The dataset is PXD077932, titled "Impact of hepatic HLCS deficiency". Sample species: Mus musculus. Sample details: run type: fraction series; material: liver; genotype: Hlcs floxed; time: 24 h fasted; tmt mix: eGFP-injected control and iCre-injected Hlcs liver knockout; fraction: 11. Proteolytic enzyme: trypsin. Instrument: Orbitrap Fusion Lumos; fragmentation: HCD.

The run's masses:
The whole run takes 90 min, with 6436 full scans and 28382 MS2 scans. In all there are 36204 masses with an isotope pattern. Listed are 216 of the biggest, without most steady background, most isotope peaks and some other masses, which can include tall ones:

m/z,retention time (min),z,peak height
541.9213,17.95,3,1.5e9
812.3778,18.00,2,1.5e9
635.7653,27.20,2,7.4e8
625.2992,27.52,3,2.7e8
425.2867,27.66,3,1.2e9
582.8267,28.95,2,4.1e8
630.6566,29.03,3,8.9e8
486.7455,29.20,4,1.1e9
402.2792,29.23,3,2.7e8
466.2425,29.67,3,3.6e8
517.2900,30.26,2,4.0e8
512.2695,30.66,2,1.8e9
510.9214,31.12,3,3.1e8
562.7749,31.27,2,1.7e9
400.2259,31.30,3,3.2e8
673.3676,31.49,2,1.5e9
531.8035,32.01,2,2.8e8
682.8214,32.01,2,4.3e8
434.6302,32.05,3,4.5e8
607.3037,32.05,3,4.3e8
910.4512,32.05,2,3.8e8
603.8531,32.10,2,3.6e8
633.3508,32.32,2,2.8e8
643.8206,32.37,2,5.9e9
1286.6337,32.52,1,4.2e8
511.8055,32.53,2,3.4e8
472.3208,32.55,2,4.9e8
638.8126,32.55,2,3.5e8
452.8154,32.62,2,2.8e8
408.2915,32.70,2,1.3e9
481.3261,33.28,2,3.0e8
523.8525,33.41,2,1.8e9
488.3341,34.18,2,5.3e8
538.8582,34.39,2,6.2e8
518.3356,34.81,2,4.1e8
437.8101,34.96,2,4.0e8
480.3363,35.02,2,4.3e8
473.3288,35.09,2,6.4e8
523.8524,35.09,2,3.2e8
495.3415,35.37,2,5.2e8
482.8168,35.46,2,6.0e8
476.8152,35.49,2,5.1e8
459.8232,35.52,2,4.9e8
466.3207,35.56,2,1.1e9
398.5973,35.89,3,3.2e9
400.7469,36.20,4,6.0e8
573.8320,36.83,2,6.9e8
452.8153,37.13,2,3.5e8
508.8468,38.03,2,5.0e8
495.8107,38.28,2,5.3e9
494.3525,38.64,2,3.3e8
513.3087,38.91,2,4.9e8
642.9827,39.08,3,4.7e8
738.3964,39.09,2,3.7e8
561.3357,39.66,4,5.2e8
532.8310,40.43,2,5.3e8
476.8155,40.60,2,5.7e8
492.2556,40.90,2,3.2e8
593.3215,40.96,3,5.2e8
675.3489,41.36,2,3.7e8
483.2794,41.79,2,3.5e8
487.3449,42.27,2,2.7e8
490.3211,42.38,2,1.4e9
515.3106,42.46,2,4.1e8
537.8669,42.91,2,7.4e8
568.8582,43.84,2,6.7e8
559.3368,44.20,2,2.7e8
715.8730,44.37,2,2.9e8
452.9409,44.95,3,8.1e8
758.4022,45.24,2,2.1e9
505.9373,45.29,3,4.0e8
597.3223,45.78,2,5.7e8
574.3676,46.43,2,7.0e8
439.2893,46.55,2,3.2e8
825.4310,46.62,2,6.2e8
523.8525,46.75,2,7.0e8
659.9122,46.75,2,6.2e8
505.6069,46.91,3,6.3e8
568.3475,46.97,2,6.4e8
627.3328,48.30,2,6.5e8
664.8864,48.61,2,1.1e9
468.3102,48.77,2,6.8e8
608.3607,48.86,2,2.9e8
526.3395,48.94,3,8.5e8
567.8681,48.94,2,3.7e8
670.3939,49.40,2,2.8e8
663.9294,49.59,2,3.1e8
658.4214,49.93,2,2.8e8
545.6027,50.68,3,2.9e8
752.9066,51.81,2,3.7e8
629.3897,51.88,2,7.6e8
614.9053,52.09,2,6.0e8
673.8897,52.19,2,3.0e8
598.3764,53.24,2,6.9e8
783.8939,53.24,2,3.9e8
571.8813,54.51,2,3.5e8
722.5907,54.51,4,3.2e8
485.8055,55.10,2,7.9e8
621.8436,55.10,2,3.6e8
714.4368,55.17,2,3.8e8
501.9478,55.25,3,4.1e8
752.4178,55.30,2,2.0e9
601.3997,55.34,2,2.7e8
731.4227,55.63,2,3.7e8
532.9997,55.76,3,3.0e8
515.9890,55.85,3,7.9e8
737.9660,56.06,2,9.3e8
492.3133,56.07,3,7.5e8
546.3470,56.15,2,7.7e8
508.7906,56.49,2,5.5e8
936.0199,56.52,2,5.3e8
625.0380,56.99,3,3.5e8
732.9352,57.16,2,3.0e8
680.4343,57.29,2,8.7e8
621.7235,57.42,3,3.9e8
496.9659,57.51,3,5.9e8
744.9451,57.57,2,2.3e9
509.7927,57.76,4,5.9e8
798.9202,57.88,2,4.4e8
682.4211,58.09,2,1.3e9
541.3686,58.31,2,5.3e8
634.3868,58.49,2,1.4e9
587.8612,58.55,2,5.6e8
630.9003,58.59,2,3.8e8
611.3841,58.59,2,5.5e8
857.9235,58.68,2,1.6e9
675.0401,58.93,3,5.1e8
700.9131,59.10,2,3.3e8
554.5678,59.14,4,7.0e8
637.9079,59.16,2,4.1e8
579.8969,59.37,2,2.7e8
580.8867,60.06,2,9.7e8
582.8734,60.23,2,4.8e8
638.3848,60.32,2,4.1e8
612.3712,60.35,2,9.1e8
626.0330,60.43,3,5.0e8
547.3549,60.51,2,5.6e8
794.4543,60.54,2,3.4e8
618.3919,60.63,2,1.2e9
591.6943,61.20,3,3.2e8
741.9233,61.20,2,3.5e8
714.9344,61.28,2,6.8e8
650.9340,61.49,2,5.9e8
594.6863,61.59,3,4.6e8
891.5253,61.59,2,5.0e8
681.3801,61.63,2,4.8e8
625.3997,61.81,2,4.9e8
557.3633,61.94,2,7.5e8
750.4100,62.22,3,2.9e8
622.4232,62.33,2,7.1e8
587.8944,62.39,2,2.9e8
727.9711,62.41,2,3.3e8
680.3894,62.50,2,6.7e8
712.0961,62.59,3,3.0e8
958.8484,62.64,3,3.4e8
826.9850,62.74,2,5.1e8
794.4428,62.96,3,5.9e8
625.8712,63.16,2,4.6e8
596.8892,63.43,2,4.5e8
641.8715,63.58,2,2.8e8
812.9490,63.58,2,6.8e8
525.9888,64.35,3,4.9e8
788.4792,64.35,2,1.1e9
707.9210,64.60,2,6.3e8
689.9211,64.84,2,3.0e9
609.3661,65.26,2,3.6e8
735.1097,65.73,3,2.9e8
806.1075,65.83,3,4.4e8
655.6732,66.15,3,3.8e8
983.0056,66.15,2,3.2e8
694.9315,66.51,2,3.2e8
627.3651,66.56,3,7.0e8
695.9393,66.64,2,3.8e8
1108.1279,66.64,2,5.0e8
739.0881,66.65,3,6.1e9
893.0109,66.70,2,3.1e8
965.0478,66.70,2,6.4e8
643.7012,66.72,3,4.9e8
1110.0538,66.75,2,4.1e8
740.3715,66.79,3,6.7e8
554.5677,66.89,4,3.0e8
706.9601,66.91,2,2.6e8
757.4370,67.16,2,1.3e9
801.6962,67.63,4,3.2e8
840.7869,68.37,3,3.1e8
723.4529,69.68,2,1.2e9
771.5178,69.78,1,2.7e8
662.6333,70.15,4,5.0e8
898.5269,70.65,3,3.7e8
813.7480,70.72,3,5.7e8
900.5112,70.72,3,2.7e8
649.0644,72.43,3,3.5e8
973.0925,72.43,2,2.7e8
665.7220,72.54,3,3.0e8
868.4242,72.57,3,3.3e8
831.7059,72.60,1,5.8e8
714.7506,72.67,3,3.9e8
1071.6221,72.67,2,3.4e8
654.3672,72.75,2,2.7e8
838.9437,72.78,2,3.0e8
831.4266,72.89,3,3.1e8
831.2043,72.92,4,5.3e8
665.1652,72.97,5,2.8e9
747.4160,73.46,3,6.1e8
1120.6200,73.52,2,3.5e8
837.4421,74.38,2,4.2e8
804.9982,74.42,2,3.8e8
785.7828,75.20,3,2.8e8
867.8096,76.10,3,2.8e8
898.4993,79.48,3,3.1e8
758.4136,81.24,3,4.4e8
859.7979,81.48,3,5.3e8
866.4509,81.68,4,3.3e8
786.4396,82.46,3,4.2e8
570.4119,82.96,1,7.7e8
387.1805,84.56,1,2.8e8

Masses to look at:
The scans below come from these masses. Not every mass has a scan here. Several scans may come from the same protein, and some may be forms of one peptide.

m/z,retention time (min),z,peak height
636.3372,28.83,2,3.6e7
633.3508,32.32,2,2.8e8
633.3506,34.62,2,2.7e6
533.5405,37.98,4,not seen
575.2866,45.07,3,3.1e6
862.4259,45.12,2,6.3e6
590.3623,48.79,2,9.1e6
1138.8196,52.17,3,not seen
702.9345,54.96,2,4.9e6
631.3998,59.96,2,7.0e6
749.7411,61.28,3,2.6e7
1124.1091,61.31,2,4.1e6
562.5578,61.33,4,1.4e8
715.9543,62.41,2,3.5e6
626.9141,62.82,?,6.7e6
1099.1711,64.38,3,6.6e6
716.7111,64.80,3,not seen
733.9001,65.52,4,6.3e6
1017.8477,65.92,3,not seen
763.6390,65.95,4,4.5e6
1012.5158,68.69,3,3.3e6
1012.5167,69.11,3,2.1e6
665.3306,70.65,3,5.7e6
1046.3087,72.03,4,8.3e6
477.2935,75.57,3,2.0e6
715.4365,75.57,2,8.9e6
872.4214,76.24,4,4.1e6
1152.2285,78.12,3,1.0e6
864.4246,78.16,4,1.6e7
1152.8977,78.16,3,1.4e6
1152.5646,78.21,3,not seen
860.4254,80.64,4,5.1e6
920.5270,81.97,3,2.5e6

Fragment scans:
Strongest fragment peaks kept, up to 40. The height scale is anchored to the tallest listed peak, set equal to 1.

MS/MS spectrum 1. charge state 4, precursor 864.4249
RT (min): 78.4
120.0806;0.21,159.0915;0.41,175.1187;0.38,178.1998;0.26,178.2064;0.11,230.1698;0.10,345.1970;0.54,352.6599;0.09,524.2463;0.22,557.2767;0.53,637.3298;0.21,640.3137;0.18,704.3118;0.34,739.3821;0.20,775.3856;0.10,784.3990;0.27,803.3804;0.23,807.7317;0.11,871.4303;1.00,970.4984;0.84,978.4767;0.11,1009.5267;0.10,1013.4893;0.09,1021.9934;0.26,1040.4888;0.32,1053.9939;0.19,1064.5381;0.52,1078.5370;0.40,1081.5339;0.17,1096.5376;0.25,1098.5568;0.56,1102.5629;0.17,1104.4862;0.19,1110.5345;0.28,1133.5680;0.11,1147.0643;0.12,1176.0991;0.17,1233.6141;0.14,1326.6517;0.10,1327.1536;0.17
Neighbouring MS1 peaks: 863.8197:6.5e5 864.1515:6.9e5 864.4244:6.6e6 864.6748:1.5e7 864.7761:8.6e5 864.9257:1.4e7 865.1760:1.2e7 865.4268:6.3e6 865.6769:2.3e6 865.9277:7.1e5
Ion assignments:
120.0806  imm F
159.0915  imm W
175.1187  y1
230.1698  tag ion
345.1970  b1
524.2463  y4
557.2767  b3
637.3298  y5
640.3137  b4-64
704.3118  b4
739.3821  b5-64
775.3856  a5
784.3990  y6
803.3804  b5
871.4303  y7
970.4984  y8
1009.5267  y17(2+)
1040.4888  b7-64
1053.9939  b15(2+)
1081.5339  y9-17
1098.5568  y9
1102.5629  y18(2+)
1104.4862  b7
1110.5345  b16(2+)
1176.0991  y19(2+)
1233.6141  y20(2+)
1326.6517  y21(2+)
1327.1536  y21(2+) isotope
Sequence: [TMT6plex]-DPDM[Oxidation]VWDFWSLRPESLHQVSFLFSDR
Conf.: almost certain, 99%
Source protein: Catalase (Cat, P24270)

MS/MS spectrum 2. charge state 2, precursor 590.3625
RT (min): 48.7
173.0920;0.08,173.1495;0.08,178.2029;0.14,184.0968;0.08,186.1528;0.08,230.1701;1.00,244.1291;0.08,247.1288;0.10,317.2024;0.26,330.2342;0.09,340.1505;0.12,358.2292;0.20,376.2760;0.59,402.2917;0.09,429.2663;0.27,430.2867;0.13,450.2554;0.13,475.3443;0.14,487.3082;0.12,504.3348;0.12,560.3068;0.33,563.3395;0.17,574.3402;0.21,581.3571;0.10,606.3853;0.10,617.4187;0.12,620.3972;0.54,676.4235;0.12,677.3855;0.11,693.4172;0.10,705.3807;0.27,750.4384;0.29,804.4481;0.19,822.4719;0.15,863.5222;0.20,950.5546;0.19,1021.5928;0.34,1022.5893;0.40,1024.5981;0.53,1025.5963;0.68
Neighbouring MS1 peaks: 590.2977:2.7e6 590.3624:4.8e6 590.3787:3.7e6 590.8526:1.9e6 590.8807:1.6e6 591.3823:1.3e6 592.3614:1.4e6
Ion assignments:
230.1701  tag ion
317.2024  b1
376.2760  y1
402.2917  a2
430.2867  b2
475.3443  y2
487.3082  b3
574.3402  b4
581.3571  p-18(2+)
606.3853  y3
677.3855  a5
693.4172  y4
705.3807  b5
750.4384  y5
804.4481  b6
863.5222  y6
Sequence: [TMT6plex]-SLGSMVK[TMT6plex]
Conf.: almost certain, 99%
Source protein: UDP-glucuronosyltransferase (Ugt2b1, Q8R084) (or a close relative)

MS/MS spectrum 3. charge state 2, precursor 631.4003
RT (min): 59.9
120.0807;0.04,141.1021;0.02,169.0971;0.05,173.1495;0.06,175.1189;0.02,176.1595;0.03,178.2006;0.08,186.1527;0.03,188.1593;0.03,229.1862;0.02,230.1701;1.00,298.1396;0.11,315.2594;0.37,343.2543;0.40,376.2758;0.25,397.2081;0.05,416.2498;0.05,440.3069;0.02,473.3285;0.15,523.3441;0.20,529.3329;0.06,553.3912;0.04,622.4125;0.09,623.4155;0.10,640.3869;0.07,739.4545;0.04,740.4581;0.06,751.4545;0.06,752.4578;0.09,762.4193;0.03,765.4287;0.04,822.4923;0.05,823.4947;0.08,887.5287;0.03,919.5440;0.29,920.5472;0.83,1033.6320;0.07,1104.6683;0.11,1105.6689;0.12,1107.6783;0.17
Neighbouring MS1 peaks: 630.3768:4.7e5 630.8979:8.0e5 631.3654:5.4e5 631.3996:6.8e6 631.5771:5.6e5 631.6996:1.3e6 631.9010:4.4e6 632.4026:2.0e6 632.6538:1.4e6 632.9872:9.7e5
Ion assignments:
120.0807  imm F
230.1701  tag ion
298.1396  int. PAE
315.2594  a1
343.2543  b1
376.2758  y1
397.2081  int. PAEV
440.3069  b2
523.3441  y2
622.4125  y3
640.3869  b4
739.4545  b5
751.4545  y4
822.4923  y5
919.5440  y6
Sequence: [TMT6plex]-LPAEVFK[TMT6plex]
Conf.: almost certain, 99%
Source protein: Bifunctional polynucleotide phosphatase/kinase (Pnkp, Q9JLV6)

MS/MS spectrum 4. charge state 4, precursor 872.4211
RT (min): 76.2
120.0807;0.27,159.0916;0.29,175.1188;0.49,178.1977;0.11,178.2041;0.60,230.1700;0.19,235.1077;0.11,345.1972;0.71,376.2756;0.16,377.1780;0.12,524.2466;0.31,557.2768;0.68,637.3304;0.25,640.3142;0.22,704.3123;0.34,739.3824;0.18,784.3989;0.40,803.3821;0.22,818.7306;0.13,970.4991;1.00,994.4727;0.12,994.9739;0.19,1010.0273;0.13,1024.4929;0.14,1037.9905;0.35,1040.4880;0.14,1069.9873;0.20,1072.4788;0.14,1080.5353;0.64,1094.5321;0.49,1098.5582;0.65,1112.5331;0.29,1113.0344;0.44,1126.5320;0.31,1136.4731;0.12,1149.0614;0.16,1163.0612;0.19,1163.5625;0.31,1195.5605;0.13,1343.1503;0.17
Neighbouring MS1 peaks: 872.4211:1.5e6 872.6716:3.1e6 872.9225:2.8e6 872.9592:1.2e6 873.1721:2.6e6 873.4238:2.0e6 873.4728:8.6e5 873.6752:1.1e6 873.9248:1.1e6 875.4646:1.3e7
Relative to scan 1, this peptide measures about 31.98 Da heavier. Shared peaks include scan 1's b4, b5, y1, y4, y5, y6, y8 and y9. Moved by the same mass, divided by the ion's charge: scan 1's b7 to 1136.4731, b15(2+) to 1069.9873, b16(2+) to 1126.5320.
Ion assignments:
120.0807  imm F
159.0916  imm W
175.1188  y1
230.1700  tag ion
235.1077  int. SF
345.1972  b1
377.1780  y3
524.2466  y4
557.2768  b3
637.3304  y5
640.3142  b4-64
704.3123  b4
739.3824  b5-64
784.3989  y6
803.3821  b5
970.4991  y8
1069.9873  b15(2+)
1072.4788  b7-64
1098.5582  y9
1126.5320  b16(2+)
1136.4731  b7
Sequence: [TMT6plex]-DPDM[Oxidation]VW[Dioxidation]DFWSLRPESLHQVSFLFSDR
Conf.: more likely than not, 80%
Competing matches: [TMT6plex]-DPDM[Oxidation]VWDFW[Dioxidation]SLRPESLHQVSFLFSDR (less likely, 5%)
The doubt is over which residue is modified.
Source protein: Catalase (Cat, P24270)

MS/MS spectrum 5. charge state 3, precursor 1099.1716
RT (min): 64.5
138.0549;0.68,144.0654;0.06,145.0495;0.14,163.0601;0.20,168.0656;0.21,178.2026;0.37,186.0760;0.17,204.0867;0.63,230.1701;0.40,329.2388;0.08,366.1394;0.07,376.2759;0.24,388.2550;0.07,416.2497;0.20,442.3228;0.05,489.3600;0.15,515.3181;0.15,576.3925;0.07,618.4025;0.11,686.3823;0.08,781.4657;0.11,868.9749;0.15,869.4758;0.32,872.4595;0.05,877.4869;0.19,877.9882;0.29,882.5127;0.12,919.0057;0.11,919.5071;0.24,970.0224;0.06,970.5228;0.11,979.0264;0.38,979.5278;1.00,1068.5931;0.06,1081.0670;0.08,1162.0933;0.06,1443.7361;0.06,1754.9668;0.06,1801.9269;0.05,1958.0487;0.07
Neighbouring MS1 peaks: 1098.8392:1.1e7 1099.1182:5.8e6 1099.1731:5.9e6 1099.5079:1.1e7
Ion assignments:
138.0549  oxonium HexNAc fragment
144.0654  oxonium HexNAc fragment
168.0656  oxonium HexNAc-2H2O
186.0760  oxonium HexNAc-H2O
204.0867  oxonium HexNAc
230.1701  tag ion
366.1394  oxonium HexHexNAc
376.2759  y1
388.2550  a1
416.2497  b1
489.3600  y2
515.3181  b2
618.4025  y3
686.3823  b4
781.4657  y4
872.4595  b5
877.4869  Y0(2+)
877.9882  Y0(2+) isotope
882.5127  y5
979.0264  Y1(2+)
979.5278  Y1(2+) isotope
1068.5931  y6
Sequence: [TMT6plex]-WVGN[Glycan:HexNAc2Hex7]WTYELK[TMT6plex] at M+1
Conf.: highly likely, 90%
Source protein: UDP-glucuronosyltransferase (Ugt2b1, Q8R084)

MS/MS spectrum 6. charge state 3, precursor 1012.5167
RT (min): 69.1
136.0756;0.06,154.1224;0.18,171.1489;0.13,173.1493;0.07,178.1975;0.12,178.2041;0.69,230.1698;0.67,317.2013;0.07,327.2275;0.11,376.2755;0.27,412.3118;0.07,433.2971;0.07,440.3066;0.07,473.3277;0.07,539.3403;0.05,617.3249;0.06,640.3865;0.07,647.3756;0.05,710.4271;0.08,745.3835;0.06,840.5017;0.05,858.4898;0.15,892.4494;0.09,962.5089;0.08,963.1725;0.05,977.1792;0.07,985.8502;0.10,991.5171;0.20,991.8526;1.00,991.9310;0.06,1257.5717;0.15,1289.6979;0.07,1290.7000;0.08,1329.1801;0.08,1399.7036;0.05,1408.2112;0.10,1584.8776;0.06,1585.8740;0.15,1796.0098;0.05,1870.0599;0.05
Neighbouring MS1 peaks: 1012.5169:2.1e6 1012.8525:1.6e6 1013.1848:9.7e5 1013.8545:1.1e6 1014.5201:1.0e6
Ion assignments:
136.0756  imm Y
230.1698  tag ion
317.2013  b1
376.2755  y1
433.2971  y2
617.3249  b3
647.3756  y4-64
745.3835  b4
892.4494  b5
1257.5717  b8
1289.6979  y10-64
1290.7000  y10-64 isotope
Sequence: [TMT6plex]-SWNQFYSDVLGRPTTLTEM[Oxidation]MGK[TMT6plex]
Conf.: about even, 50%
Competing matches: [TMT6plex]-SWNQFYSDVLGRPTTLTEMM[Oxidation]GK[TMT6plex] (less likely, 35%)
The doubt is over which residue is modified.
Source protein: UDP-glucuronosyltransferase (Ugt2b1, Q8R084)

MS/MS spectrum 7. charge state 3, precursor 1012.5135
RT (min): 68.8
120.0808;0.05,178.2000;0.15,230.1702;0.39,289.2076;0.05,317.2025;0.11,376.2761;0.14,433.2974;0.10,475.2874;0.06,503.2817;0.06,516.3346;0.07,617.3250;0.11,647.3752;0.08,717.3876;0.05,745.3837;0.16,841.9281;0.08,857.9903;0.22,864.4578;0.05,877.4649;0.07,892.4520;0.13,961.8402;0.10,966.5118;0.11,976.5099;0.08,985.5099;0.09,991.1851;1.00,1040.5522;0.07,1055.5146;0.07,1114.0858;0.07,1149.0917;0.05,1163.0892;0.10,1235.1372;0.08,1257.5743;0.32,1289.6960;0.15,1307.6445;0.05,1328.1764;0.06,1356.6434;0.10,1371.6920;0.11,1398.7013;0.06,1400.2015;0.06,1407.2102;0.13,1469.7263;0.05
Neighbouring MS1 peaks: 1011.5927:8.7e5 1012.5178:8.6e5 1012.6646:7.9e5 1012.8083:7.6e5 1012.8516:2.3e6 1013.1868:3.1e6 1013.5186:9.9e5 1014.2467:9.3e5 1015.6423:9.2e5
Ion assignments:
120.0808  imm F
230.1702  tag ion
289.2076  a1
317.2025  b1
376.2761  y1
433.2974  y2
475.2874  a2
503.2817  b2
617.3250  b3
647.3752  y4-64
717.3876  a4
745.3837  b4
841.9281  b12(2+)
864.4578  a5
877.4649  y6-64
892.4520  b5
991.1851  p-64(3+)
1055.5146  b6
1163.0892  b18(2+)
1257.5743  b8
1289.6960  y10-64
1356.6434  b9
1469.7263  b10
Sequence: [TMT6plex]-SWNQFYSDVLGRPTTLTEM[Oxidation]MGK[TMT6plex]
Conf.: about even, 55%
Competing matches: [TMT6plex]-SWNQFYSDVLGRPTTLTEMM[Oxidation]GK[TMT6plex] (about even, 40%)
The doubt is over which residue is modified.
Source protein: UDP-glucuronosyltransferase (Ugt2b1, Q8R084)

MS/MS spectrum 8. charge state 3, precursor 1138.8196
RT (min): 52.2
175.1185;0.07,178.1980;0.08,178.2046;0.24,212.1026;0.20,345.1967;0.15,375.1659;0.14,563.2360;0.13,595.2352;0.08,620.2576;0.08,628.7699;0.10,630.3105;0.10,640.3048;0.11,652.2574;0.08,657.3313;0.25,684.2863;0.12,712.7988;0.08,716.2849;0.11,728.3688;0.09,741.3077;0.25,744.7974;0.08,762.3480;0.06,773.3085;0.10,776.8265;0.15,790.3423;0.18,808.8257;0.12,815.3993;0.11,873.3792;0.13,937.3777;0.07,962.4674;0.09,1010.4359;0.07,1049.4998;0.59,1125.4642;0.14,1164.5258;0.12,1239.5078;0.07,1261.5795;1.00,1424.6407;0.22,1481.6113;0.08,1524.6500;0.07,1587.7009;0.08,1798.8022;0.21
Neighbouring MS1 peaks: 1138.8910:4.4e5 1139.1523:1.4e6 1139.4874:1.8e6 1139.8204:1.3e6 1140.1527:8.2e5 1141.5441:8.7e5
Ion assignments:
175.1185  y1
212.1026  int. PN
345.1967  b1
375.1659  int. PNY
595.2352  b8(2+)
630.3105  b4
640.3048  y5-17
652.2574  b9(2+)
657.3313  y5
716.2849  b10(2+)
728.3688  y6
744.7974  b11(2+)
762.3480  a5
773.3085  b12(2+)
790.3423  b5
808.8257  b13(2+)
815.3993  y7
873.3792  b6-64
937.3777  b6
962.4674  y8
1010.4359  b7-64
1049.4998  y9
1125.4642  b8-64
1164.5258  y10
1239.5078  b9-64
1261.5795  y11
1424.6407  y12
1481.6113  b12-64
1587.7009  y13
1798.8022  y15
Sequence: [TMT6plex]-DGPMC[Carbamidomethyl]M[Oxidation]HDNQGGAPNYYPN[Deamidated]SFSAPEQQR
Conf.: almost certain, 99%
Source protein: Catalase (Cat, P24270)

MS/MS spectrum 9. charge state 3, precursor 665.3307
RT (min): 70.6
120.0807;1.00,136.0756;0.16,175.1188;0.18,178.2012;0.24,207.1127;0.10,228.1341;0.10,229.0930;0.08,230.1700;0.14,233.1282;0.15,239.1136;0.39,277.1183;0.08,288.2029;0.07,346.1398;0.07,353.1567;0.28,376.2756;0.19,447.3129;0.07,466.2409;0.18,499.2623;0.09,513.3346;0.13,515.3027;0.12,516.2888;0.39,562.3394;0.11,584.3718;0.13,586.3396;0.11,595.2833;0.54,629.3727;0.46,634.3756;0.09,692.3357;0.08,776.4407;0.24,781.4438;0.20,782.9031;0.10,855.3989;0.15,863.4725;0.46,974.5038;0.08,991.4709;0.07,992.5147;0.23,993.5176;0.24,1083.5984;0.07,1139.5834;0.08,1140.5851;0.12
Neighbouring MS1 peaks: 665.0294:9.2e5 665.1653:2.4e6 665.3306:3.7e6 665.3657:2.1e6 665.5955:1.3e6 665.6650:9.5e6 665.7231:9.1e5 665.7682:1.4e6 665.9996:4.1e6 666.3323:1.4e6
Ion assignments: nothing assigned
Sequence: no reliable match

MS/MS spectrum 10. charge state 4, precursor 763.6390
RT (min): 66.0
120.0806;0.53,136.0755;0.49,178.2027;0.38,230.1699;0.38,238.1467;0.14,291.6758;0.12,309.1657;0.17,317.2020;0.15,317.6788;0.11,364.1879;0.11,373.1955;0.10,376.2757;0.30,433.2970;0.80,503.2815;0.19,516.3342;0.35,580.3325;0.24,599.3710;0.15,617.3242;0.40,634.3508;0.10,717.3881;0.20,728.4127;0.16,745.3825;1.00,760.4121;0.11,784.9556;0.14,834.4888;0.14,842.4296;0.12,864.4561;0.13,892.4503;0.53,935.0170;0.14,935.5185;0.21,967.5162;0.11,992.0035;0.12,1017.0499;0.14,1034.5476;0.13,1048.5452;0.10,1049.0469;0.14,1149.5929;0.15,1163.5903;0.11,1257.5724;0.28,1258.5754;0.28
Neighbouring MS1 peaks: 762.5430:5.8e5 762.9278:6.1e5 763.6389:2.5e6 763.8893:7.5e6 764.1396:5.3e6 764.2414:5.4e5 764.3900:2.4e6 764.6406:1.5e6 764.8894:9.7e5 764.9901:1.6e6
Ion assignments:
120.0806  imm F
136.0755  imm Y
230.1699  tag ion
317.2020  b1
364.1879  y4(2+)
376.2757  y1
433.2970  y2
503.2815  b2
516.3342  y3-64
580.3325  y3
617.3242  b3
717.3881  a4
745.3825  b4
864.4561  a5
892.4503  b5
1257.5724  b8
1258.5754  b8 isotope
Sequence: [TMT6plex]-SWNQFYSDVLGRPTTLTEM[Oxidation]M[Oxidation]GK[TMT6plex]
Conf.: highly likely, 90%
Source protein: UDP-glucuronosyltransferase (Ugt2b1, Q8R084)

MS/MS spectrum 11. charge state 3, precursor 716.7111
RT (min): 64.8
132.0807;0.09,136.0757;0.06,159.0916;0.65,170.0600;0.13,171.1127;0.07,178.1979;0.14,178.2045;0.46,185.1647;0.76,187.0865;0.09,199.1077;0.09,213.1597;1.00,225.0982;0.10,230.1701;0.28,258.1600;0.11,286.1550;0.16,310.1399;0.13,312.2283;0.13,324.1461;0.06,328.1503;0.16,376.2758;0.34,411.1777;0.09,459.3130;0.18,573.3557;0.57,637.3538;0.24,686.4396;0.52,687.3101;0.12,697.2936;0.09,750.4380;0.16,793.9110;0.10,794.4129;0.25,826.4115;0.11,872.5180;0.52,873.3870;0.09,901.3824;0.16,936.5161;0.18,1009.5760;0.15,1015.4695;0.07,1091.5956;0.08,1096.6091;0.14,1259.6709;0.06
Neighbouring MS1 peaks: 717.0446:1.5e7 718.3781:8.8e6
Ion assignments:
136.0757  imm Y
159.0916  imm W
185.1647  a2
213.1597  b2
230.1701  tag ion
310.1399  int. PTE-18
312.2283  b3
328.1503  int. PTE
376.2758  y1
411.1777  int. SHW
459.3130  y2-64
573.3557  y3-64
637.3538  y3
686.4396  y4-64
750.4380  y4
872.5180  y5-64
936.5161  y5
1009.5760  y6-64
1096.6091  y7-64
1259.6709  y8-64
Sequence: VLVWPTEYSHWINM[Oxidation]K[TMT6plex]
Conf.: more likely than not, 80%
Source protein: UDP-glucuronosyltransferase (Ugt2b1, Q8R084), if the peptide is right

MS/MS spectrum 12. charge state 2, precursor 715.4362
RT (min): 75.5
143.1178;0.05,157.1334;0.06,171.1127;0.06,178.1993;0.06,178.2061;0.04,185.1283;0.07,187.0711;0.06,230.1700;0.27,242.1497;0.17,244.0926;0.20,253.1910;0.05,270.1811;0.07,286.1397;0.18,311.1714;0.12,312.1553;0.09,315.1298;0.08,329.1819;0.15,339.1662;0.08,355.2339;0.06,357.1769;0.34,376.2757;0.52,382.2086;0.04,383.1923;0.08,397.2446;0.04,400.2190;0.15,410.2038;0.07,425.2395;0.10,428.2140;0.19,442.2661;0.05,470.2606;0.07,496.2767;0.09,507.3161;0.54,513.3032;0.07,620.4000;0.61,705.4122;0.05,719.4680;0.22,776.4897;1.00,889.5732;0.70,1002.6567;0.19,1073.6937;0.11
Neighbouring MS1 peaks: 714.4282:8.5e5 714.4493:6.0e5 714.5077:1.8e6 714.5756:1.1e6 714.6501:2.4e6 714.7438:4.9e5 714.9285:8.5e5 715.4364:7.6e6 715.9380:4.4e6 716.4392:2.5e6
Ion assignments:
143.1178  int. GL-28
157.1334  int. LA-28
171.1127  int. GL
185.1283  int. LA
187.0711  b2
230.1700  tag ion
242.1497  int. GLA
244.0926  b3
270.1811  int. LGV
286.1397  int. DGL
329.1819  a4
339.1662  b4-18
355.2339  int. GLAI
357.1769  b4
376.2757  y1
400.2190  a5
410.2038  b5-18
428.2140  b5
507.3161  y2
620.4000  y3
719.4680  y4
776.4897  y5
889.5732  y6
1002.6567  y7
1073.6937  y8
Sequence: ADGLAILGVLMK[TMT6plex]
Conf.: almost certain, 99%
Source protein: Carbonic anhydrase 1 (Ca1, P13634)

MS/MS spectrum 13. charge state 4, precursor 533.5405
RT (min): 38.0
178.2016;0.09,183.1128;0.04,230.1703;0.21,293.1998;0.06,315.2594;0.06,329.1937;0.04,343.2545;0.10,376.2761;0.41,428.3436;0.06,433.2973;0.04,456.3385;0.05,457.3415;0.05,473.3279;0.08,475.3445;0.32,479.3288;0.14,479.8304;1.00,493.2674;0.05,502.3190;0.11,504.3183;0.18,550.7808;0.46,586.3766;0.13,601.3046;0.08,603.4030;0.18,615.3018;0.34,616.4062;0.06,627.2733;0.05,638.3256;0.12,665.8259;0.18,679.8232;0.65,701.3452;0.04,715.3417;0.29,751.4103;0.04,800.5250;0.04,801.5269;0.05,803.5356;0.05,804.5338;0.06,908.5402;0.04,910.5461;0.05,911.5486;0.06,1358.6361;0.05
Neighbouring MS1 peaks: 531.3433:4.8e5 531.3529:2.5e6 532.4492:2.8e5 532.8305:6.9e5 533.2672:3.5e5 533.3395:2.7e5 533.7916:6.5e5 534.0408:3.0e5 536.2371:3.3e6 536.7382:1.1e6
Ion assignments:
230.1703  tag ion
376.2761  y1
475.3445  y2
493.2674  b6(2+)
550.7808  b7(2+)
603.4030  y3
615.3018  b8(2+)
679.8232  b9(2+)
715.3417  b10(2+)
1358.6361  b9
Sequence: [TMT6plex]-RDIQENDEEAVQVK[TMT6plex]
Conf.: almost certain, 99%
Source protein: 26S proteasome non-ATPase regulatory subunit 11 (Psmd11, Q8BG32)

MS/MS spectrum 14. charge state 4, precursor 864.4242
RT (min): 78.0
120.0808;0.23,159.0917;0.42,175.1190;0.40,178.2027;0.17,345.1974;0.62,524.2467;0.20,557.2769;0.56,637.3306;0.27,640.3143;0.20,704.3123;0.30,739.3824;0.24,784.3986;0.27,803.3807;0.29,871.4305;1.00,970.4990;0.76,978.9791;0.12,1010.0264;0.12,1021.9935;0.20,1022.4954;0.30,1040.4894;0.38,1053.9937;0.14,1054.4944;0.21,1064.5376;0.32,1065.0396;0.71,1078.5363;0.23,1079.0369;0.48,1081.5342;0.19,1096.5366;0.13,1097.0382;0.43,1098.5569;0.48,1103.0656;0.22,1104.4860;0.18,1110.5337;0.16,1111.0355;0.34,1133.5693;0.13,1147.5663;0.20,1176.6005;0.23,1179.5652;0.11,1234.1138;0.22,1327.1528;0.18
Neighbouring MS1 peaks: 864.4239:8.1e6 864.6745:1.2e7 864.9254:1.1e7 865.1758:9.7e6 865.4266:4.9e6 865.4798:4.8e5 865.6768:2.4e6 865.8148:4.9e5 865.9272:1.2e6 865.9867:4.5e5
Same precursor as scan 1 and at about the same time. Recurring here: scan 1's b16(2+), y1, y4, y5, y6, y7, y8 and y9.
Ion assignments:
120.0808  imm F
159.0917  imm W
175.1190  y1
345.1974  b1
524.2467  y4
557.2769  b3
637.3306  y5
640.3143  b4-64
704.3123  b4
739.3824  b5-64
784.3986  y6
803.3807  b5
871.4305  y7
970.4990  y8
1040.4894  b7-64
1053.9937  b15(2+)
1054.4944  b15(2+) isotope
1081.5342  y9-17
1098.5569  y9
1104.4860  b7
1110.5337  b16(2+)
1111.0355  b16(2+) isotope
Sequence: [TMT6plex]-DPDM[Oxidation]VWDFWSLRPESLHQVSFLFSDR
Conf.: almost certain, 99%
Source protein: Catalase (Cat, P24270)

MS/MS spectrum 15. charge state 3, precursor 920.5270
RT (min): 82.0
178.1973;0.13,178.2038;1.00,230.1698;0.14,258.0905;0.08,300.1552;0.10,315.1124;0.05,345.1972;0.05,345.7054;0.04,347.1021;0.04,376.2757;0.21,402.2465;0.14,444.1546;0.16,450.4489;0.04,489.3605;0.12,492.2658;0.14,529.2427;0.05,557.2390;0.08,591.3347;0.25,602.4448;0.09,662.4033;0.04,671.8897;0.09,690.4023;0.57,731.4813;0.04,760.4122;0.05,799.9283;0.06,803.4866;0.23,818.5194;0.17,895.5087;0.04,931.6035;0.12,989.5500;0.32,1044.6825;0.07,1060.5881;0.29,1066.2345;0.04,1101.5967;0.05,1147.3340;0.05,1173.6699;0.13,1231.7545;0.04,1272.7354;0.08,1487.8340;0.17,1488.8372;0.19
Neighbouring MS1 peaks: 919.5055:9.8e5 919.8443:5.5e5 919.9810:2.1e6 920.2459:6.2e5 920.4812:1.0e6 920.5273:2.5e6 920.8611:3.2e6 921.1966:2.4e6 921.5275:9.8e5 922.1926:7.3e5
Ion assignments:
230.1698  tag ion
258.0905  int. PC[Carbamidomethyl]
300.1552  int. LAD
315.1124  int. PC[Carbamidomethyl]G
347.1021  int. C[Carbamidomethyl]GE
376.2757  y1
444.1546  int. PC[Carbamidomethyl]GE
489.3605  y2
492.2658  b2
557.2390  int. PC[Carbamidomethyl]GEL
591.3347  b3
602.4448  y3
662.4033  a4
690.4023  b4
731.4813  y4
803.4866  b5
818.5194  y5
931.6035  y6
989.5500  b7
1044.6825  y7
1060.5881  b8
1173.6699  b9
1272.7354  b10
1487.8340  y11
1488.8372  y11 isotope
Sequence: [TMT6plex]-FDVVLADALVPC[Carbamidomethyl]GELLSELLK[TMT6plex]
Conf.: almost certain, 99%
Source protein: UDP-glucuronosyltransferase (Ugt2b1, Q8R084)

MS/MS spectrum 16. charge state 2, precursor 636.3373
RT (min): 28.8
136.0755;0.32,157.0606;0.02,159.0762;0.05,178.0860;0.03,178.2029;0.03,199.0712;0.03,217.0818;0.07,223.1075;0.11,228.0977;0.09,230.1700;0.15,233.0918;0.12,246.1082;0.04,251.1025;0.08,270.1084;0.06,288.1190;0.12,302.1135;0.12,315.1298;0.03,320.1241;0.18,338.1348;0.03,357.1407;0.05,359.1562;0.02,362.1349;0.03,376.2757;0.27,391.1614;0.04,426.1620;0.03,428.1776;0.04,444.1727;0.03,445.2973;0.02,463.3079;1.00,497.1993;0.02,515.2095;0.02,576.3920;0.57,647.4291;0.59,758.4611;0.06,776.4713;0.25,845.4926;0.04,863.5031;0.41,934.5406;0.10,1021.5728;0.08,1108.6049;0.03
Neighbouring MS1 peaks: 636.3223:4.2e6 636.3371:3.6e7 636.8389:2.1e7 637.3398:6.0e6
Ion assignments:
136.0755  imm Y
159.0762  int. SA
199.0712  int. SE-18
217.0818  int. SE
223.1075  a2
228.0977  int. SSA-18
230.1700  tag ion
233.0918  b2-18
246.1082  int. SSA
251.1025  b2
270.1084  int. ASE-18
288.1190  int. ASE
320.1241  b3-18
338.1348  b3
359.1562  int. ASEA
376.2757  y1
391.1614  b4-18
445.2973  y2-18
463.3079  y2
576.3920  y3
647.4291  y4
758.4611  y5-18
776.4713  y5
845.4926  y6-18
863.5031  y6
934.5406  y7
1021.5728  y8
1108.6049  y9
Sequence: YSSASEAISK[TMT6plex]
Conf.: almost certain, 99%
Source protein: Carbonic anhydrase 1 (Ca1, P13634)

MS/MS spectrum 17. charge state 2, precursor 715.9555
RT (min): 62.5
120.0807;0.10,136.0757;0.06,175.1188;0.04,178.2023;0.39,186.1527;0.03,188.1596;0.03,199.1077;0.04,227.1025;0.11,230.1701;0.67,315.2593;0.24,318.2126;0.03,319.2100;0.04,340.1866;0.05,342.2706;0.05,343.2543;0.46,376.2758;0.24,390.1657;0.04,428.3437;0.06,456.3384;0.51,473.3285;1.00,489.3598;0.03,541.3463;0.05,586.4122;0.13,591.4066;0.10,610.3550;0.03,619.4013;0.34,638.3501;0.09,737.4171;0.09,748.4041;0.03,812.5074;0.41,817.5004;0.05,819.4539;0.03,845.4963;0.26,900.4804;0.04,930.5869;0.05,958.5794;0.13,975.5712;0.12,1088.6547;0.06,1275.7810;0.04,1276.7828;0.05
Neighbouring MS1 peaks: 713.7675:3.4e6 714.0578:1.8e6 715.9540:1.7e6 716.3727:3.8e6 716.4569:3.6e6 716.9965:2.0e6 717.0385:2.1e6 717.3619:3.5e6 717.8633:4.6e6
Ion assignments:
136.0757  imm Y
199.1077  int. PE-28
227.1025  int. PE
230.1701  tag ion
315.2593  a1
340.1866  int. PEI
343.2543  b1
376.2758  y1
390.1657  int. YPE
428.3437  a2
456.3384  b2
473.3285  y2
586.4122  y3
591.4066  a3
619.4013  b3
812.5074  y5
817.5004  a5
845.4963  b5
930.5869  a6
958.5794  b6
975.5712  y6
1088.6547  y7
Sequence: [TMT6plex]-ILYPEIPK[TMT6plex]
Conf.: almost certain, 99%
Source protein: Bifunctional polynucleotide phosphatase/kinase (Pnkp, Q9JLV6)
Apparently also in the isolation window: [TMT6plex]-GFGFVYFQSHDAADK[TMT6plex], charge 3, m/z 716.37; its peaks: b4 638.3501, b5 737.4171, y5 748.4041, b6 900.4804

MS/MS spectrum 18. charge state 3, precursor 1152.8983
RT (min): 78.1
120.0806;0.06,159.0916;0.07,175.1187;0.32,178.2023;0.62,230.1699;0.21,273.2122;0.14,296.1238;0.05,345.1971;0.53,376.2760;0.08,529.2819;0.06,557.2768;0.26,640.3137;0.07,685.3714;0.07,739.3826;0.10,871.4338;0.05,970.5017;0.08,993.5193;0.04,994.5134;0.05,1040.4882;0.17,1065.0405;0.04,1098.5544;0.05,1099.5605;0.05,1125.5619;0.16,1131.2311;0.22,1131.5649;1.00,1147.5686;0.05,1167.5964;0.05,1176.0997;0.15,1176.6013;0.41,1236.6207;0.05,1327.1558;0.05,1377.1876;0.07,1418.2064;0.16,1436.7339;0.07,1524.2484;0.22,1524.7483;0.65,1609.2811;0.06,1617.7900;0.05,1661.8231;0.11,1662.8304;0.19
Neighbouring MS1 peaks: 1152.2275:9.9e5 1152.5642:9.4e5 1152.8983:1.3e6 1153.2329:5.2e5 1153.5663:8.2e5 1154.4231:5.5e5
Ion assignments:
120.0806  imm F
159.0916  imm W
175.1187  y1
230.1699  tag ion
345.1971  b1
529.2819  a3
557.2768  b3
640.3137  b4-64
739.3826  b5-64
871.4338  y7
970.5017  y8
1040.4882  b7-64
1098.5544  y9
1099.5605  y9 isotope
1167.5964  y19-17(2+)
1176.0997  y19(2+)
1176.6013  y19(2+) isotope
1661.8231  y14
1662.8304  y14 isotope
Sequence: [TMT6plex]-DPDM[Oxidation]VWDFWSLRPESLHQVSFLFSDR at M+2
Conf.: highly likely, 85%
Source protein: Catalase (Cat, P24270)

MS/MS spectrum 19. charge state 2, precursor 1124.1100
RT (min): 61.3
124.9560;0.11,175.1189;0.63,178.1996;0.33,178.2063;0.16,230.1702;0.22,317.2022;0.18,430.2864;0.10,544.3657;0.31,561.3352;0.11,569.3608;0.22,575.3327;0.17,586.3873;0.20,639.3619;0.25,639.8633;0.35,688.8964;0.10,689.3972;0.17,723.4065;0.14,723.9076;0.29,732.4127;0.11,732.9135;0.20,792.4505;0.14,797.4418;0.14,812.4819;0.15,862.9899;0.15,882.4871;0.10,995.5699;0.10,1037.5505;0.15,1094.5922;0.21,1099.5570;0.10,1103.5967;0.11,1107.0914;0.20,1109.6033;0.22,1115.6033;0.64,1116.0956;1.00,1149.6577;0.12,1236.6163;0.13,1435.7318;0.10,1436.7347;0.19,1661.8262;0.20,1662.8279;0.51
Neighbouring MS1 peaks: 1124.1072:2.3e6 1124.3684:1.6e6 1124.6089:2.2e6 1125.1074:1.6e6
Ion assignments:
175.1189  y1
230.1702  tag ion
317.2022  b1
430.2864  b2
569.3608  b3-17
575.3327  b8(2+)
586.3873  b3
639.3619  b9(2+)
639.8633  b9(2+) isotope
688.8964  b10(2+)
723.4065  b11-18(2+)
732.4127  b11(2+)
732.9135  b11(2+) isotope
812.4819  b5
882.4871  b6-17
995.5699  b7-17
1115.6033  p-17(2+)
1116.0956  p-17(2+) isotope
1149.6577  b8
1435.7318  y12
1661.8262  y14
Sequence: [TMT6plex]-SLRPESLHQVSFLFSDR
Conf.: almost certain, 99%
Source protein: Catalase (Cat, P24270)

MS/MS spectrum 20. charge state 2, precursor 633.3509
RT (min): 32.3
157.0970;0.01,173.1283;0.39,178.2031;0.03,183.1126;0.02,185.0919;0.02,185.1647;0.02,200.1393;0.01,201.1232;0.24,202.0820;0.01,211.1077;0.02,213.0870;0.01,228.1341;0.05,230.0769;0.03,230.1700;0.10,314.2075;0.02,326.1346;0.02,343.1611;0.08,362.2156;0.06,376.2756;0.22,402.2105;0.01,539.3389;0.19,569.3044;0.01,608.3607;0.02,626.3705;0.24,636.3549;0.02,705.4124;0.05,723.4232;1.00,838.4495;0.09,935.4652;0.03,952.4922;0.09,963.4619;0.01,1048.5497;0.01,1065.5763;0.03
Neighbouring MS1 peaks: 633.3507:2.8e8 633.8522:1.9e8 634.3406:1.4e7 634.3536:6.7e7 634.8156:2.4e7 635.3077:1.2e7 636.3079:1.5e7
Ion assignments:
157.0970  int. PS-28
173.1283  a2
183.1126  b2-18
185.0919  int. PS
200.1393  int. IN-28
201.1232  b2
202.0820  int. ND-28
213.0870  int. DP
228.1341  int. IN
230.0769  int. ND
230.1700  tag ion
314.2075  b3
343.1611  int. IND
362.2156  y4(2+)
376.2756  y1
539.3389  y2
608.3607  y3-18
626.3705  y3
705.4124  y4-18
723.4232  y4
838.4495  y5
935.4652  y6-17
952.4922  y6
1048.5497  y7-17
1065.5763  y7
Sequence: TVINDPSYK[TMT6plex]
Conf.: almost certain, 99%
Source protein: UDP-glucuronosyltransferase (Ugt2b1, Q8R084)

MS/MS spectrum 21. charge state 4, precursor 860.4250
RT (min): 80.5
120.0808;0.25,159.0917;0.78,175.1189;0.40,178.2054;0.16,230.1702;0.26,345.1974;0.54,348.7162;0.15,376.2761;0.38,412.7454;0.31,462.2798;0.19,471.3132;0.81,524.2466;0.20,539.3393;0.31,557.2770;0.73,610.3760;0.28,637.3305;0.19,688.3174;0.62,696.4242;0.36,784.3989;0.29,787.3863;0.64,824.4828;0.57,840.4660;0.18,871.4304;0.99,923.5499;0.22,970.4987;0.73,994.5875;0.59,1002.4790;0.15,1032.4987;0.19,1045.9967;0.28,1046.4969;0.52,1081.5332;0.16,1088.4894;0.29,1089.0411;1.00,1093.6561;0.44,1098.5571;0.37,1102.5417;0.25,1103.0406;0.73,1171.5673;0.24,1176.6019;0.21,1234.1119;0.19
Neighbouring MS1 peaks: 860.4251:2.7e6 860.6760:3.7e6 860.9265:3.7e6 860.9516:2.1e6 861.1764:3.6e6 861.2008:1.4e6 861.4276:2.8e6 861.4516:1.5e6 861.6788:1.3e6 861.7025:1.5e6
Compared with scan 14, the neutral mass is about 16.00 Da lighter. Shared peaks include that scan's b3, y1, y4, y5, y6, y7, y8 and y9. Shifted by that mass, divided by the ion's charge: that scan's b4 to 688.3174, b5 to 787.3863, b7 to 1088.4894, b15(2+) to 1045.9967, b16(2+) to 1102.5417.
Ion assignments:
120.0808  imm F
159.0917  imm W
175.1189  y1
230.1702  tag ion
345.1974  b1
524.2466  y4
557.2770  b3
637.3305  y5
688.3174  b4
784.3989  y6
787.3863  b5
871.4304  y7
970.4987  y8
1002.4790  b14(2+)
1045.9967  b15(2+)
1046.4969  b15(2+) isotope
1081.5332  y9-17
1088.4894  b7
1098.5571  y9
1102.5417  b16(2+)
Sequence: [TMT6plex]-DPDMVWDFWSLRPESLHQVSFLFSDR
Conf.: almost certain, 99%
Source protein: Catalase (Cat, P24270)

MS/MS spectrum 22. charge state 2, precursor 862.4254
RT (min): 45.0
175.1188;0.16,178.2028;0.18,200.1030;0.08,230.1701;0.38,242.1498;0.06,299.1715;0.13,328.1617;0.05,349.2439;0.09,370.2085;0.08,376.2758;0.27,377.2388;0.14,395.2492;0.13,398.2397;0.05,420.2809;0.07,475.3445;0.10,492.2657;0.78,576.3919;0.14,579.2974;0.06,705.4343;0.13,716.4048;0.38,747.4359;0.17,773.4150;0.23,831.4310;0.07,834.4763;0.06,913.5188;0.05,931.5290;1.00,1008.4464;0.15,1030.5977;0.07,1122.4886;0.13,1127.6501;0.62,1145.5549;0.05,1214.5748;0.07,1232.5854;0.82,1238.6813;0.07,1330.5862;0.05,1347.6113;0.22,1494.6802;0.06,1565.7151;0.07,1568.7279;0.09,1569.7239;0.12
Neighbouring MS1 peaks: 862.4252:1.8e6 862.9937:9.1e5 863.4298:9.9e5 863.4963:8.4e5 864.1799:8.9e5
Ion assignments:
175.1188  y1
230.1701  tag ion
349.2439  a1
377.2388  b1
492.2657  b2
579.2974  b3
716.4048  y6
831.4310  y7
1008.4464  b7
1122.4886  b8
1145.5549  y10
1214.5748  y11-18
1232.5854  y11
1330.5862  y12-17
1347.6113  y12
Sequence: [TMT6plex]-FN[Deamidated]SANEDNVTQVR
Conf.: almost certain, 99%
Source protein: Catalase (Cat, P24270)

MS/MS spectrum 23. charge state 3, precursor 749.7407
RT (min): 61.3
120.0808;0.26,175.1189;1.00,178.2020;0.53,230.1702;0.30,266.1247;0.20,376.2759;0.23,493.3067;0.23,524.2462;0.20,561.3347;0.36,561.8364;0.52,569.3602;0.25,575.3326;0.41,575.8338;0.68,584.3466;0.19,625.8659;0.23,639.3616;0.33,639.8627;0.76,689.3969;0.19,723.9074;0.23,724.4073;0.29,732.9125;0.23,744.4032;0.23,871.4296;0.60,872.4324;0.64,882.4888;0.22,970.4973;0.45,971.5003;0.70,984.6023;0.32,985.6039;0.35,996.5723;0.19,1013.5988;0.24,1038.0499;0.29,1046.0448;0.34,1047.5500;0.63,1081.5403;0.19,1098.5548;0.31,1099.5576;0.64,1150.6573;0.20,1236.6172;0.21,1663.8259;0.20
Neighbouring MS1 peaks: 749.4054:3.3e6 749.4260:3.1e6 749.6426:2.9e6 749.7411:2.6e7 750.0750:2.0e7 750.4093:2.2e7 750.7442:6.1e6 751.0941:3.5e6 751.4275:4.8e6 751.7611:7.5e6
Same neutral mass as scan 19, at another charge and at about the same time. Recurring here: that scan's b8(2+), b9(2+) and y1.
Ion assignments:
120.0808  imm F
175.1189  y1
230.1702  tag ion
524.2462  y4
569.3602  b3-17
575.3326  b8(2+)
639.3616  b9(2+)
871.4296  y7
872.4324  y7 isotope
882.4888  b6-17
970.4973  y8
1081.5403  y9-17
1098.5548  y9
Sequence: [TMT6plex]-SLRPESLHQVSFLFSDR
Conf.: highly likely, 90%
Source protein: Catalase (Cat, P24270)

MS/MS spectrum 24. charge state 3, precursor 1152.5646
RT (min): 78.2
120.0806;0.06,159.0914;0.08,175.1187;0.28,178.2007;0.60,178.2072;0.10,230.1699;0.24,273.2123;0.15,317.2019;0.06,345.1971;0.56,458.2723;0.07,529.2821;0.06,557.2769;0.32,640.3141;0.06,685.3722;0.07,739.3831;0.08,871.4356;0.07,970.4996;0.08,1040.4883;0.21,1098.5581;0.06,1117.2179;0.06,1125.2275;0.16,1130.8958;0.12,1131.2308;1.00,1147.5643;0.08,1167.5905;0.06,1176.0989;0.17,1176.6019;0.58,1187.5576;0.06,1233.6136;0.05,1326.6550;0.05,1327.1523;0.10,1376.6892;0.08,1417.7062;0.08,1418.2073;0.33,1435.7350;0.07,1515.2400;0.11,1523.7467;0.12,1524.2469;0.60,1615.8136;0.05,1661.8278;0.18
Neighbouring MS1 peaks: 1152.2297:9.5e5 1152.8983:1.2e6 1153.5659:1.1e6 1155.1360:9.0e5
Ion assignments:
120.0806  imm F
159.0914  imm W
175.1187  y1
230.1699  tag ion
317.2019  a1
345.1971  b1
529.2821  a3
557.2769  b3
640.3141  b4-64
739.3831  b5-64
871.4356  y7
970.4996  y8
1040.4883  b7-64
1098.5581  y9
1130.8958  p-64(3+)
1131.2308  p-64(3+) isotope
1167.5905  y19-17(2+)
1176.0989  y19(2+)
1176.6019  y19(2+) isotope
1187.5576  b8-64
1233.6136  y20(2+)
1326.6550  y21(2+)
1327.1523  y21(2+) isotope
1435.7350  y12
1661.8278  y14
Sequence: [TMT6plex]-DPDM[Oxidation]VWDFWSLRPESLHQVSFLFSDR at M+1
Conf.: highly likely, 90%
Source protein: Catalase (Cat, P24270)

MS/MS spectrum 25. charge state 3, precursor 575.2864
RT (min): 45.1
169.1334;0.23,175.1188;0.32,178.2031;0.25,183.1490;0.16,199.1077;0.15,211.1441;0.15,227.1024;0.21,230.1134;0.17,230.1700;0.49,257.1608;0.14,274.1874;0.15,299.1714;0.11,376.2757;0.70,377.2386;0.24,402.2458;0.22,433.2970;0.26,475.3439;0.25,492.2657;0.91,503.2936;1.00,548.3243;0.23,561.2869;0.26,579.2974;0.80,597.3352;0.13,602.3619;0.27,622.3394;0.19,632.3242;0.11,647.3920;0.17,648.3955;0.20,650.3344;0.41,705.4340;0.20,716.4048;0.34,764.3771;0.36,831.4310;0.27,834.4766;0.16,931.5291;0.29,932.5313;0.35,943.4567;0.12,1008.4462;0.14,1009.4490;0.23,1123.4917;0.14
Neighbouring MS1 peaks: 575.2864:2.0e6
The same neutral mass as scan 22, in a different charge state and at about the same time. The peaks in common include that scan's b1, b2, b3, b7, y1, y6 and y7.
Ion assignments:
175.1188  y1
230.1134  int. TQ
230.1700  tag ion
257.1608  y2-17
274.1874  y2
377.2386  b1
402.2458  y3
492.2657  b2
503.2936  y4
561.2869  b3-18
579.2974  b3
602.3619  y5
622.3394  a4
632.3242  b4-18
650.3344  b4
716.4048  y6
764.3771  b5
831.4310  y7
1008.4462  b7
Sequence: [TMT6plex]-FN[Deamidated]SANEDNVTQVR
Conf.: almost certain, 99%
Source protein: Catalase (Cat, P24270)

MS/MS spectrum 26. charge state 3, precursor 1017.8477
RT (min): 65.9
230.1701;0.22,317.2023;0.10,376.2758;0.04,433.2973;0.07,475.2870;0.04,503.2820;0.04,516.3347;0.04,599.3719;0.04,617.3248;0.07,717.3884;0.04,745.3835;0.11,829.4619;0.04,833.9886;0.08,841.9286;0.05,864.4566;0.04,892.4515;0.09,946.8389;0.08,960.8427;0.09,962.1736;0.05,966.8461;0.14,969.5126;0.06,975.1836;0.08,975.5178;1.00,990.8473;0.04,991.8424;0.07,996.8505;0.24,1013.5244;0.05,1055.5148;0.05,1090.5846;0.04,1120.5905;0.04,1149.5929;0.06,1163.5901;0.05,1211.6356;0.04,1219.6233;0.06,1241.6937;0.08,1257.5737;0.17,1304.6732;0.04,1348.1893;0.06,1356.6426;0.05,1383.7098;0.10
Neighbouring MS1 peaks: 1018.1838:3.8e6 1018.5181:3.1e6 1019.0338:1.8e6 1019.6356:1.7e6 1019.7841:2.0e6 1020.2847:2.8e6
Same neutral mass as scan 10, at another charge and at about the same time. The peaks in common include that scan's b1, b2, b3, b4, b5, b8, y1 and y2.
Ion assignments:
230.1701  tag ion
317.2023  b1
376.2758  y1
433.2973  y2
475.2870  a2
503.2820  b2
516.3347  y3-64
617.3248  b3
717.3884  a4
745.3835  b4
841.9286  b12(2+)
864.4566  a5
892.4515  b5
1055.5148  b6
1257.5737  b8
1356.6426  b9
Sequence: [TMT6plex]-SWNQFYSDVLGRPTTLTEM[Oxidation]M[Oxidation]GK[TMT6plex]
Conf.: almost certain, 99%
Source protein: UDP-glucuronosyltransferase (Ugt2b1, Q8R084)

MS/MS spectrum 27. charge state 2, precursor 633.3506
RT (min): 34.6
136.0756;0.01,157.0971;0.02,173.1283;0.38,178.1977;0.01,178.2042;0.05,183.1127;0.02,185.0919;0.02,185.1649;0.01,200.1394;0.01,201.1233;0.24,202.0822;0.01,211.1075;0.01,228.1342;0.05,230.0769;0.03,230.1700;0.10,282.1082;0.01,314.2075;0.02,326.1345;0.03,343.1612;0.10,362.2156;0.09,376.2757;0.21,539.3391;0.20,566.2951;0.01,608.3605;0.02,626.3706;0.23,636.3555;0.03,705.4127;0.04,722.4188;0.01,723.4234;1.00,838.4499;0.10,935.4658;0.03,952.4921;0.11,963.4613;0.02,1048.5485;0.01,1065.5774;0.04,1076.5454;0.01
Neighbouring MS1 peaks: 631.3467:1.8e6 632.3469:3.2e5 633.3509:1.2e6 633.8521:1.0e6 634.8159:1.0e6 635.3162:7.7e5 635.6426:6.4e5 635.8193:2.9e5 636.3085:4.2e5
Same precursor as scan 20, but 2 min later. The peaks in common include that scan's y1, y2, y3, y4, y4(2+), y5, y6 and y7.
Ion assignments:
136.0756  imm Y
157.0971  int. PS-28
173.1283  a2
183.1127  b2-18
185.0919  int. PS
200.1394  int. IN-28
201.1233  b2
202.0822  int. ND-28
228.1342  int. IN
230.0769  int. ND
230.1700  tag ion
314.2075  b3
343.1612  int. IND
362.2156  y4(2+)
376.2757  y1
539.3391  y2
608.3605  y3-18
626.3706  y3
705.4127  y4-18
723.4234  y4
838.4499  y5
935.4658  y6-17
952.4921  y6
1048.5485  y7-17
1065.5774  y7
Sequence: TVINDPSYK[TMT6plex]
Conf.: almost certain, 99%
Source protein: UDP-glucuronosyltransferase (Ugt2b1, Q8R084)

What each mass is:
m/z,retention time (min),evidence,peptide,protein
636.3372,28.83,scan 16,YSSASEAISK[TMT6plex],Ca1
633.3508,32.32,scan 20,TVINDPSYK[TMT6plex],Ugt2b1
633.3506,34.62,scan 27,TVINDPSYK[TMT6plex],Ugt2b1
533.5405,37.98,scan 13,[TMT6plex]-RDIQENDEEAVQVK[TMT6plex],Psmd11
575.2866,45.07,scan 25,[TMT6plex]-FN[Deamidated]SANEDNVTQVR,Cat
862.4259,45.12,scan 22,[TMT6plex]-FN[Deamidated]SANEDNVTQVR,Cat
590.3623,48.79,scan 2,[TMT6plex]-SLGSMVK[TMT6plex],Ugt2b1 (or a close relative)
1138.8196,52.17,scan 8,[TMT6plex]-DGPMC[Carbamidomethyl]M[Oxidation]HDNQGGAPNYYPN[Deamidated]SFSAPEQQR,Cat
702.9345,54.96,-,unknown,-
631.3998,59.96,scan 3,[TMT6plex]-LPAEVFK[TMT6plex],Pnkp
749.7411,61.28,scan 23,[TMT6plex]-SLRPESLHQVSFLFSDR,Cat
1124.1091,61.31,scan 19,[TMT6plex]-SLRPESLHQVSFLFSDR,Cat
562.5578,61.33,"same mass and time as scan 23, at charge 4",[TMT6plex]-SLRPESLHQVSFLFSDR,Cat
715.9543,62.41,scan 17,[TMT6plex]-ILYPEIPK[TMT6plex],Pnkp
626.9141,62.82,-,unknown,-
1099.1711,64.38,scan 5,[TMT6plex]-WVGN[Glycan:HexNAc2Hex7]WTYELK[TMT6plex] at M+1,Ugt2b1
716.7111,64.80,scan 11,VLVWPTEYSHWINM[Oxidation]K[TMT6plex] (uncertain),"Ugt2b1, if the peptide is right"
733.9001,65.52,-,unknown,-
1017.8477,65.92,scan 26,[TMT6plex]-SWNQFYSDVLGRPTTLTEM[Oxidation]M[Oxidation]GK[TMT6plex],Ugt2b1
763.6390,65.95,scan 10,[TMT6plex]-SWNQFYSDVLGRPTTLTEM[Oxidation]M[Oxidation]GK[TMT6plex],Ugt2b1
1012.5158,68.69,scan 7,[TMT6plex]-SWNQFYSDVLGRPTTLTEM[Oxidation]MGK[TMT6plex] (site uncertain),Ugt2b1
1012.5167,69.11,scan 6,[TMT6plex]-SWNQFYSDVLGRPTTLTEM[Oxidation]MGK[TMT6plex] (site uncertain),Ugt2b1
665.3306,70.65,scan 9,unknown,-
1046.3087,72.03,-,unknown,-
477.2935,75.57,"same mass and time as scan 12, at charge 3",ADGLAILGVLMK[TMT6plex],Ca1
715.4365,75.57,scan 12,ADGLAILGVLMK[TMT6plex],Ca1
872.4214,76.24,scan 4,[TMT6plex]-DPDM[Oxidation]VW[Dioxidation]DFWSLRPESLHQVSFLFSDR (site uncertain),Cat
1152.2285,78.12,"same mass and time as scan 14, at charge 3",[TMT6plex]-DPDM[Oxidation]VWDFWSLRPESLHQVSFLFSDR,Cat
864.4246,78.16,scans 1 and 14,[TMT6plex]-DPDM[Oxidation]VWDFWSLRPESLHQVSFLFSDR,Cat
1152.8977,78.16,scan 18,[TMT6plex]-DPDM[Oxidation]VWDFWSLRPESLHQVSFLFSDR at M+2,Cat
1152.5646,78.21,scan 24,[TMT6plex]-DPDM[Oxidation]VWDFWSLRPESLHQVSFLFSDR at M+1,Cat
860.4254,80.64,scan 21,[TMT6plex]-DPDMVWDFWSLRPESLHQVSFLFSDR,Cat
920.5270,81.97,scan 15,[TMT6plex]-FDVVLADALVPC[Carbamidomethyl]GELLSELLK[TMT6plex],Ugt2b1

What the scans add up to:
- Scans 1, 4, 8, 14, 18, 19, 21, 22, 23, 24 and 25: 4 peptides of Catalase (Cat, P24270). These scans cover residues 178-203, 389-416 and 432-444 of its 527 residues.
- Scans 2, 5, 6, 7, 10, 15, 20, 26 and 27: 5 peptides of UDP-glucuronosyltransferase (Ugt2b1, Q8R084). These scans cover residues 93-102, 146-166, 232-253, 309-315 and 432-440 of its 529 residues. 1 of the peptides could also come from a close relative. Scan 11 may belong here too.
- Scans 3 and 17: 2 peptides of Bifunctional polynucleotide phosphatase/kinase (Pnkp, Q9JLV6). These scans cover residues 193-200 and 226-232 of its 522 residues.
- Scans 12 and 16: 2 peptides of Carbonic anhydrase 1 (Ca1, P13634). These scans cover residues 129-150 of its 261 residues.